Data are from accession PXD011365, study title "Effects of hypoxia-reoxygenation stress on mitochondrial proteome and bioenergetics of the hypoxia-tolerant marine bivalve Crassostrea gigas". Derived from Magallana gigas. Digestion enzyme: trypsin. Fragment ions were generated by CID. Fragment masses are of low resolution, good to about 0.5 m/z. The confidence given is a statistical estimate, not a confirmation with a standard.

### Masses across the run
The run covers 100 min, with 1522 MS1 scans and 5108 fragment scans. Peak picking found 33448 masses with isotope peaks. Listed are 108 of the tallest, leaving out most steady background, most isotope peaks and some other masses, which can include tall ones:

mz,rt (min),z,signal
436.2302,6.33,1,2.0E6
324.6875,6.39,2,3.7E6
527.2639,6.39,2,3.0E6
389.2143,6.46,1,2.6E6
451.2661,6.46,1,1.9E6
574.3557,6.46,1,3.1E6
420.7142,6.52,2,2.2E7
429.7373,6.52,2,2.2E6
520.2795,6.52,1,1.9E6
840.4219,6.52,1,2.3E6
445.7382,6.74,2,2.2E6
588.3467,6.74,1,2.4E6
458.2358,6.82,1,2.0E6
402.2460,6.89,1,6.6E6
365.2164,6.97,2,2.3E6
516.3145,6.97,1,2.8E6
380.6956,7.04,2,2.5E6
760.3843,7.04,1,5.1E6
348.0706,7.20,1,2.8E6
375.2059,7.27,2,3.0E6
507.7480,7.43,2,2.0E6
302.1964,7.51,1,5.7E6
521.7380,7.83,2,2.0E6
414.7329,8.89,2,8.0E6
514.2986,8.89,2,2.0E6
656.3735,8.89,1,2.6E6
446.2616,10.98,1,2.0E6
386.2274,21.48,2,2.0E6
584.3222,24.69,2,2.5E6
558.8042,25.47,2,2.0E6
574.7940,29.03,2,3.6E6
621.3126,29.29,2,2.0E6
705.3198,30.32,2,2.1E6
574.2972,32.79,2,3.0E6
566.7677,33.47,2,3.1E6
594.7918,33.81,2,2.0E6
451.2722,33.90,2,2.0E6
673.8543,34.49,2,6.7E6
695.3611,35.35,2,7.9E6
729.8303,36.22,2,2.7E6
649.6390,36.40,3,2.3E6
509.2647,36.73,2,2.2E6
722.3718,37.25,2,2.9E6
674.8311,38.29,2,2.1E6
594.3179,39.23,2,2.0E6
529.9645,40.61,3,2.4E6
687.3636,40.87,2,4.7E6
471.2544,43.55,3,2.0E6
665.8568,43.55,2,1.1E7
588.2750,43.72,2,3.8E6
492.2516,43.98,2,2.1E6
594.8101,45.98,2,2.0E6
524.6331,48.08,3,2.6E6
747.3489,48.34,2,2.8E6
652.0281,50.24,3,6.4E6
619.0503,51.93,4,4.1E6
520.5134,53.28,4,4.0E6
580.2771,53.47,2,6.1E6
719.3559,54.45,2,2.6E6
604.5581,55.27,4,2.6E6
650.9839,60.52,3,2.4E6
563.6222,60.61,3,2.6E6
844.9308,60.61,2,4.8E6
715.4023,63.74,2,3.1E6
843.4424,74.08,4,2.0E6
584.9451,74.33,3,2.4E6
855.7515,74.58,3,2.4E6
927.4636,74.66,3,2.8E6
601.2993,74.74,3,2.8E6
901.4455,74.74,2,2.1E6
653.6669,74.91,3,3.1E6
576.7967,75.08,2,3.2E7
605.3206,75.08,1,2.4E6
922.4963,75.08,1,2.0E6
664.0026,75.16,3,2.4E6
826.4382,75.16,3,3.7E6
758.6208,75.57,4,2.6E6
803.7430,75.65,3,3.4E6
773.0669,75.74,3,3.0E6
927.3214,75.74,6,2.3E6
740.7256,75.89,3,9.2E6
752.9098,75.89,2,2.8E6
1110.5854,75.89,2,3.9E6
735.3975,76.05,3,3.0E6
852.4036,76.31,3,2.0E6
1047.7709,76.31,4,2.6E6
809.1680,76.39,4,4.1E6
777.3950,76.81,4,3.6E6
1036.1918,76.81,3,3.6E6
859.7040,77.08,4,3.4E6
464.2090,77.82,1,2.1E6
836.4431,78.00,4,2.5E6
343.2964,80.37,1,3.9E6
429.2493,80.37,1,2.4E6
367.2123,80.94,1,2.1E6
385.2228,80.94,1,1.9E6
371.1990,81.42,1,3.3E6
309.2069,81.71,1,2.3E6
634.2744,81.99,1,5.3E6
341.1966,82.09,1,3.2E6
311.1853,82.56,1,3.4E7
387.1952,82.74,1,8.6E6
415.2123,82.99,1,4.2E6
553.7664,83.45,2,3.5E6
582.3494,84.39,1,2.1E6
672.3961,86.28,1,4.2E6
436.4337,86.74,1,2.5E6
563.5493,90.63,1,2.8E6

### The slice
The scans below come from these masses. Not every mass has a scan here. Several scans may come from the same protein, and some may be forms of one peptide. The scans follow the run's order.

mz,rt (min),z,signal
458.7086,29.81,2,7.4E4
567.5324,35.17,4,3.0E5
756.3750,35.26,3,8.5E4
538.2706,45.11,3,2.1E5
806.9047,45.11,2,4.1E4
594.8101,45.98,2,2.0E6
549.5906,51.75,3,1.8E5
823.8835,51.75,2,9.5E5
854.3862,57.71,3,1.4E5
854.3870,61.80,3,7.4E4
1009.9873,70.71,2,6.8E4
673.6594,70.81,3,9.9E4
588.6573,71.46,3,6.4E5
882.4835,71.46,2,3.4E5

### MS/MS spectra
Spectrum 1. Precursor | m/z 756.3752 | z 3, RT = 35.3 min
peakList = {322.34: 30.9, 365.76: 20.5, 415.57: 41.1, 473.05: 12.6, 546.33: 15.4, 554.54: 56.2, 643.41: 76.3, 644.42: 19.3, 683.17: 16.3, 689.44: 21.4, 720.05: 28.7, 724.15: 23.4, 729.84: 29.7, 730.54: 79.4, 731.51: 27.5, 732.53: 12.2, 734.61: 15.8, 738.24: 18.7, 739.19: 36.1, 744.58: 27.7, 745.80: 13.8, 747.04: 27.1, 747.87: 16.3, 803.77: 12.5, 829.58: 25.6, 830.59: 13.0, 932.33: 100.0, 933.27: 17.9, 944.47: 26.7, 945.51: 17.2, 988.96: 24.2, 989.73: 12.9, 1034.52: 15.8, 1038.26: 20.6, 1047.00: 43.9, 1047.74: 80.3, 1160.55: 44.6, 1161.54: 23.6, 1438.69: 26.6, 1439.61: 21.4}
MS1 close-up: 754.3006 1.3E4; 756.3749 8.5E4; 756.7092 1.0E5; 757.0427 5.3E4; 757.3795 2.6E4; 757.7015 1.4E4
Top hit: YGALGARPASTDYDVSPQKDR
Reliability: 99%
Protein: Enterin neuropeptide (CGI_10023096, K1R0I1, Magallana gigas)
Matched peaks: 932.33 = y17++ | 730.54 = y6 | 643.41 = y5 | 554.54 = y9++ | 1160.55 = b12 | 1047.00 = b20++ | 415.57 = y7++ | 322.34 = y5++ | 720.05 = b14++ | 731.51 = y6 isotope | 944.47 = y8 or b10 | 1438.69 = b14 | 829.58 = y7 | 988.96 = y18++ | 1161.54 = b12 isotope | 1439.61 = b14 isotope | 689.44 = b7 | 1038.26 = b20-H2O++ | 365.76 = y6++ | 644.42 = y5 isotope | 683.17 = y19+++ | 546.33 = y4 | 830.59 = y7 isotope | 473.05 = b10++ or y8++

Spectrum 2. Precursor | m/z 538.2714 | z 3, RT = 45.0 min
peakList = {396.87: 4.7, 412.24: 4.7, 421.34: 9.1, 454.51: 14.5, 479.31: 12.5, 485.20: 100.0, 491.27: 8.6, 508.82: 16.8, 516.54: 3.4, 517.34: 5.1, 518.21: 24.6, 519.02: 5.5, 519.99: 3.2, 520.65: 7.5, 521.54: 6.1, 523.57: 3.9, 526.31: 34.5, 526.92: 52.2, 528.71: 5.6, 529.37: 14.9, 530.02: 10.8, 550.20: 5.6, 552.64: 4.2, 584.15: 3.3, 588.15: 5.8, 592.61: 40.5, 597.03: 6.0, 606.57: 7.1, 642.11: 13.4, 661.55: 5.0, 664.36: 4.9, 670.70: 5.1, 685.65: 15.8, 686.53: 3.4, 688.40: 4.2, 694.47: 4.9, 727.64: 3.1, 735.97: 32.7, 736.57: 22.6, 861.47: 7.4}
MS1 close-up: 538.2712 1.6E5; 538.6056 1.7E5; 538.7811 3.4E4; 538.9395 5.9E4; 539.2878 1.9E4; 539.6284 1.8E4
Top hit: AATSVFEDKNEFVR
Reliability: 99%
Protein: Enterin neuropeptide (CGI_10023096, K1R0I1, Magallana gigas)
Matched peaks: 592.61 = y9++ | 735.97 = y12++ | 685.65 = y11++ | 454.51 = y7++ | 642.11 = y10++ | 421.34 = y3 | 491.27 = y12+++ | 597.03 = b11++ | 550.20 = y4 | 664.36 = y5 | 412.24 = b5-H2O

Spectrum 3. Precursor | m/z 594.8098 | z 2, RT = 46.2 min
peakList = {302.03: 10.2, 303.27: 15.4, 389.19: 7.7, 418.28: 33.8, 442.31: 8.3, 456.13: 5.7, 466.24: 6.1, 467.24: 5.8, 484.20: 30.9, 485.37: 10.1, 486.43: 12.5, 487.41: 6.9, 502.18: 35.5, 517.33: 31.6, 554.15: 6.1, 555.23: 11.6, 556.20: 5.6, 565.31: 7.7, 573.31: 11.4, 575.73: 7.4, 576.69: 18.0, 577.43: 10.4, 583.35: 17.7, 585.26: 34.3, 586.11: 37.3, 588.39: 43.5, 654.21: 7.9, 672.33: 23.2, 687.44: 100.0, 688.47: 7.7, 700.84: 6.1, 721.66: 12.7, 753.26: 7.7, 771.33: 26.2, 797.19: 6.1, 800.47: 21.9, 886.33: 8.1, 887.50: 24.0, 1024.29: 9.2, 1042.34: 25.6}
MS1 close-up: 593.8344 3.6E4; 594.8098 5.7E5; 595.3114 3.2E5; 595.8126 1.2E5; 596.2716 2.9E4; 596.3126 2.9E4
Top hit: unidentified

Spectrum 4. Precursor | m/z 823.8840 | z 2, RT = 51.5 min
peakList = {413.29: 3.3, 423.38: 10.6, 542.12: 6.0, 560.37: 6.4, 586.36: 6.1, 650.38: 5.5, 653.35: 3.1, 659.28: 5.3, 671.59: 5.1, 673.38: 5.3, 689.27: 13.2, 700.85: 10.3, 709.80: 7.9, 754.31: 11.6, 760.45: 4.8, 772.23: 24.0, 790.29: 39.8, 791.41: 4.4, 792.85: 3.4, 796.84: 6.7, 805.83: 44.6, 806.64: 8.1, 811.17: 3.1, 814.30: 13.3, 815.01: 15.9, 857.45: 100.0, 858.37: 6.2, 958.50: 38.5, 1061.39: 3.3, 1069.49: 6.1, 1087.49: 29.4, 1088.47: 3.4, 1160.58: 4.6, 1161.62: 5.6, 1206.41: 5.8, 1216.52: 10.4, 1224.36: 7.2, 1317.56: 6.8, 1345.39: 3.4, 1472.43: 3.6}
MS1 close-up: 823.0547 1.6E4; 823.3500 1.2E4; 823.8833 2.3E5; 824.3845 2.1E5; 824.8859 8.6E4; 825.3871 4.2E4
Top hit: DLTTEETPSSYTFR
Reliability: 99%
Protein: Cadherin domain-containing protein (A0A8W8I4S0, Magallana gigas)
Matched peaks: 857.45 = y7 | 790.29 = b7 | 958.50 = y8 | 1087.49 = y9 | 772.23 = b7-H2O | 815.01 = p-H2O++ | 689.27 = b6 | 423.38 = y3 | 1216.52 = y10 | 700.85 = y12-H2O++ | 709.80 = y12++ | 1317.56 = y11 | 560.37 = b5 | 858.37 = y7 isotope | 586.36 = y4 | 1069.49 = y9-H2O | 542.12 = b5-H2O | 1206.41 = b11-H2O | 650.38 = y11-H2O++ | 673.38 = y5 | 659.28 = y11++ | 760.45 = y6 | 791.41 = b7 isotope | 1088.47 = y9 isotope | 413.29 = b4-H2O | 1061.39 = b10

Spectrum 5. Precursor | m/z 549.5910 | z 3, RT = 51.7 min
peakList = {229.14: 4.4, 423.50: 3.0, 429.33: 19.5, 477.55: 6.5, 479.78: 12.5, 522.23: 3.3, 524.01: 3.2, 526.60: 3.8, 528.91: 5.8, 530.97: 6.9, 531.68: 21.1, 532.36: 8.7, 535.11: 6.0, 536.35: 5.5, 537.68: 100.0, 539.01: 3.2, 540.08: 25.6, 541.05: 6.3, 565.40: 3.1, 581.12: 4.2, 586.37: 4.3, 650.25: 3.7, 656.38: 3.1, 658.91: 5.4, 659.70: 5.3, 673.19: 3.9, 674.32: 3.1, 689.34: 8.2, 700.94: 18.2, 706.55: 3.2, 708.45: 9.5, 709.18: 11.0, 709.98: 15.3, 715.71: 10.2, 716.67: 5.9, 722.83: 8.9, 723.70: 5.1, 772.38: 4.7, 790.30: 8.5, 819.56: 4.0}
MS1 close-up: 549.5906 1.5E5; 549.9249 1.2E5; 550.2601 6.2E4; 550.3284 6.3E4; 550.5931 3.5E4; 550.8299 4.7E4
The same neutral mass as scan 4, in a different charge state and at about the same time. The peaks in common include that scan's b6, b7, y4, y5 and y12++.
Top hit: DLTTEETPSSYTFR
Reliability: 99%
Protein: Cadherin domain-containing protein (A0A8W8I4S0, Magallana gigas)
Matched peaks: 531.68 = b10++ | 429.33 = y7++ | 700.94 = y12-H2O++ | 709.98 = y12++ | 479.78 = y8++ | 790.30 = b7 | 689.34 = b6 | 772.38 = b7-H2O | 229.14 = b2 | 586.37 = y4 | 673.19 = y5 | 656.38 = y5-NH3

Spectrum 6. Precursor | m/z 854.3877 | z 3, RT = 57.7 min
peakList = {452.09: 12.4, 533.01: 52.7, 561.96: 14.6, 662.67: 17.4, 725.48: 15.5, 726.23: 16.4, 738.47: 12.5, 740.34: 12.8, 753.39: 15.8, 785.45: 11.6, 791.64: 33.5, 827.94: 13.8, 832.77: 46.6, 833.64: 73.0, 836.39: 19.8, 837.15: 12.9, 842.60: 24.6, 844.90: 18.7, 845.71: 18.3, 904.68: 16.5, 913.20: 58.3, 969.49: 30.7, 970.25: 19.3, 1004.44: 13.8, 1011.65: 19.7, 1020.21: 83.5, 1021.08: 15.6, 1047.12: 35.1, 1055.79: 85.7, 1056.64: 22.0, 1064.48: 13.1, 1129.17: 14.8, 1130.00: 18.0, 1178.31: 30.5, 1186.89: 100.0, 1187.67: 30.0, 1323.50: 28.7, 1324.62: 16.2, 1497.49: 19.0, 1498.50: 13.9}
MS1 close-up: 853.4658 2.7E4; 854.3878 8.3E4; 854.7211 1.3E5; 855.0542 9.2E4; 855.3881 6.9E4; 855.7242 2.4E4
Top hit: [Acetyl]-M[Oxidation]DFATLDMENRDPNDINNHLK
Reliability: 90%
Protein: Caveolin (CGI_10028711, K1RAQ0, Magallana gigas)
Matched peaks: 1186.89 = y20++ | 1055.79 = y18++ | 1020.21 = y17++ | 913.20 = y15++ | 533.01 = y9++ | 791.64 = y20+++ | 836.39 = y7-NH3 | 1497.49 = b12 | 753.39 = y19+++ | 725.48 = y12++ | 1129.17 = y19++ | 1498.50 = b12 isotope | 1064.48 = y9 | 740.34 = b12-H2O++ | 738.47 = y6 | 452.09 = b3

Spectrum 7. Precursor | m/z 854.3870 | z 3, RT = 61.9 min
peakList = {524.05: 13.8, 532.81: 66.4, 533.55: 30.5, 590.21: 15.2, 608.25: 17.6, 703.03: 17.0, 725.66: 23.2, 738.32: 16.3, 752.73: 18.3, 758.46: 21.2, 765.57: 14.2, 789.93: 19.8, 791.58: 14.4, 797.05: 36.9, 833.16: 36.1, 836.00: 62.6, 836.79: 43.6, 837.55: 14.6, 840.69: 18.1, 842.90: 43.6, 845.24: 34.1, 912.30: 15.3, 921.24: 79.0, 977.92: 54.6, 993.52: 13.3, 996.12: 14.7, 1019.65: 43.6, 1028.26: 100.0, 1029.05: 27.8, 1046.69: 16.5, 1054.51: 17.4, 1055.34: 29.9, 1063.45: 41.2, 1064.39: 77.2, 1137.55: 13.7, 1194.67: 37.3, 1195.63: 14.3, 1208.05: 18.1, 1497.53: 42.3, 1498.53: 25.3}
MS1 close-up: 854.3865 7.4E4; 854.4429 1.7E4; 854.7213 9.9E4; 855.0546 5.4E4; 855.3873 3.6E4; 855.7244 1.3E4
The same precursor as scan 6, but 4 min later. A modification may sit on another residue here, which would move the fragments between the two sites. Shared peaks include scan 6's b12, y6, y9, y9++ and y12++.
Top hit: [Acetyl]-MDFATLDM[Oxidation]ENRDPNDINNHLK
Reliability: 99%
Protein: Caveolin (CGI_10028711, K1RAQ0, Magallana gigas)
Matched peaks: 1028.26 = y17++ | 921.24 = y15++ | 1064.39 = y9 | 532.81 = y9++ | 977.92 = y16++ | 1497.53 = b12 | 1063.45 = y18++ | 1194.67 = y20++ | 1498.53 = b12 isotope | 725.66 = y12++ | 758.46 = y19+++ | 789.93 = y13++ | 1208.05 = b20++ | 608.25 = b5 or y5-NH3 | 1054.51 = y18-H2O++ | 738.32 = y6 | 590.21 = y10++ or b5-H2O

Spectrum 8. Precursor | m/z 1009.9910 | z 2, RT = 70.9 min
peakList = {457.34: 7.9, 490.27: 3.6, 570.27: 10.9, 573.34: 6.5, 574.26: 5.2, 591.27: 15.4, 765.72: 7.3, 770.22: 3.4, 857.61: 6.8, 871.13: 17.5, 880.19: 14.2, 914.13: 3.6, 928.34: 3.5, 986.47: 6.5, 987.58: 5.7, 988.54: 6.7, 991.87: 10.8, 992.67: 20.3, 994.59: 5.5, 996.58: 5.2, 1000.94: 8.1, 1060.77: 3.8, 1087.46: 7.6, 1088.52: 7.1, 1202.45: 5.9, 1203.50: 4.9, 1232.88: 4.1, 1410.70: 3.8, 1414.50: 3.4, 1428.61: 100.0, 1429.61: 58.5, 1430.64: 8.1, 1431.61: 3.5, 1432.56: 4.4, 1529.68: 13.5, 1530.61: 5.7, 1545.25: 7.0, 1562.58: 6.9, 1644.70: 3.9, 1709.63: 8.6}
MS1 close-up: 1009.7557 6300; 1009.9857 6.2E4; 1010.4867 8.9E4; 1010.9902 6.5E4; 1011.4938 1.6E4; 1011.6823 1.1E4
Top hit: FLNDTPEDTESSILFYK
Reliability: 90%
Protein: AAA+ ATPase domain-containing protein (A0A8W8KA57, Magallana gigas)
Matched peaks: 1428.61 = y12 | 1429.61 = y12 isotope | 871.13 = y15-H2O++ | 591.27 = b5 | 880.19 = y15++ | 1529.68 = y13 | 570.27 = y4 | 1709.63 = b15 | 1000.94 = p-H2O++ | 457.34 = y3 | 1087.46 = y9 | 1562.58 = b14 | 857.61 = y7 | 986.47 = y8 | 573.34 = b5-H2O | 1202.45 = y10 | 1530.61 = y13 isotope | 1203.50 = y10 isotope | 1432.56 = b13-NH3 | 1644.70 = y14 | 1410.70 = y12-H2O | 490.27 = b4 | 770.22 = y6

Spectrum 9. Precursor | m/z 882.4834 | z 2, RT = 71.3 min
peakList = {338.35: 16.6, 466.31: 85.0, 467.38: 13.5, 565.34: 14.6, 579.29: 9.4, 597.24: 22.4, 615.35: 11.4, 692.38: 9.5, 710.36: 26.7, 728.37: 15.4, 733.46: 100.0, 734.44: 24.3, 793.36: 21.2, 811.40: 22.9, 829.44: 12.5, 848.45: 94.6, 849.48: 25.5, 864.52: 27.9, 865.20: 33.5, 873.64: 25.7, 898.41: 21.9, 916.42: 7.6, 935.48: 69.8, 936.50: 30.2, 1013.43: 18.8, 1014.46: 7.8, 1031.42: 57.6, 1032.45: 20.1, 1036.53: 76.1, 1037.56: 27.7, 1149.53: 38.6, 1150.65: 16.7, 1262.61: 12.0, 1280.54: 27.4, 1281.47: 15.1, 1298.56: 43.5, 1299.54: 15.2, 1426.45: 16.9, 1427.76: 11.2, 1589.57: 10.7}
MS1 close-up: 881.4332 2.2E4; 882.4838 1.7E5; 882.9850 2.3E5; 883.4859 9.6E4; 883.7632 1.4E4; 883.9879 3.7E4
Top hit: ITISSLLTSDPAVQYR
Reliability: 99%
Protein: Cadherin domain-containing protein (A0A8W8I4S0, Magallana gigas)
Matched peaks: 733.46 = y6 | 848.45 = y7 | 466.31 = y3 | 1036.53 = y9 | 935.48 = y8 | 1031.42 = b10 | 1298.56 = b13 | 1149.53 = y10 | 936.50 = y8 isotope | 1037.56 = y9 isotope | 1280.54 = b13-H2O | 873.64 = p-H2O++ | 849.48 = y7 isotope | 734.44 = y6 isotope | 811.40 = b8-H2O | 597.24 = b6-H2O | 898.41 = b9-H2O | 1032.45 = b10 isotope | 1013.43 = b10-H2O | 1150.65 = y10 isotope | 338.35 = y2 | 728.37 = b7 | 1299.54 = b13 isotope | 1281.47 = b13-H2O isotope | 565.34 = y4 | 467.38 = y3 isotope | 829.44 = b8 | 1262.61 = y11 | 615.35 = b6 | 1014.46 = b10-H2O isotope | 916.42 = b9

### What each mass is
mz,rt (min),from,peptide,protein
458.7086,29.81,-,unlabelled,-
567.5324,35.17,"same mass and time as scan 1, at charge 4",YGALGARPASTDYDVSPQKDR,Enterin neuropeptide (K1R0I1)
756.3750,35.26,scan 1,YGALGARPASTDYDVSPQKDR,Enterin neuropeptide (K1R0I1)
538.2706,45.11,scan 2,AATSVFEDKNEFVR,Enterin neuropeptide (K1R0I1)
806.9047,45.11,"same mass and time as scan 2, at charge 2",AATSVFEDKNEFVR,Enterin neuropeptide (K1R0I1)
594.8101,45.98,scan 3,unlabelled,-
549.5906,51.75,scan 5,DLTTEETPSSYTFR,Cadherin domain-containing protein (A0A8W8I4S0)
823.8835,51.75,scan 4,DLTTEETPSSYTFR,Cadherin domain-containing protein (A0A8W8I4S0)
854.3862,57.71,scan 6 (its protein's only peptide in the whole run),[Acetyl]-M[Oxidation]DFATLDMENRDPNDINNHLK,Caveolin (K1RAQ0) (rests on one peptide)
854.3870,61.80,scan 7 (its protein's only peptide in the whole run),[Acetyl]-MDFATLDM[Oxidation]ENRDPNDINNHLK,Caveolin (K1RAQ0) (rests on one peptide)
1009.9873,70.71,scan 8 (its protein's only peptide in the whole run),FLNDTPEDTESSILFYK,AAA+ ATPase domain-containing protein (A0A8W8KA57) (rests on one peptide)
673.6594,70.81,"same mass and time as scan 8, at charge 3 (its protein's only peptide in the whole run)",FLNDTPEDTESSILFYK,AAA+ ATPase domain-containing protein (A0A8W8KA57) (rests on one peptide)
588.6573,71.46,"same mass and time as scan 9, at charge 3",ITISSLLTSDPAVQYR,Cadherin domain-containing protein (A0A8W8I4S0)
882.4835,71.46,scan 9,ITISSLLTSDPAVQYR,Cadherin domain-containing protein (A0A8W8I4S0)

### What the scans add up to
- Scans 1 and 2: 2 peptides of Enterin neuropeptide (CGI_10023096, K1R0I1, Magallana gigas). These scans cover residues 14-48 of its 1127 residues.
- Scans 4, 5 and 9: 2 peptides of Cadherin domain-containing protein (A0A8W8I4S0, Magallana gigas). These scans cover residues 714-727 and 817-832 of its 1994 residues.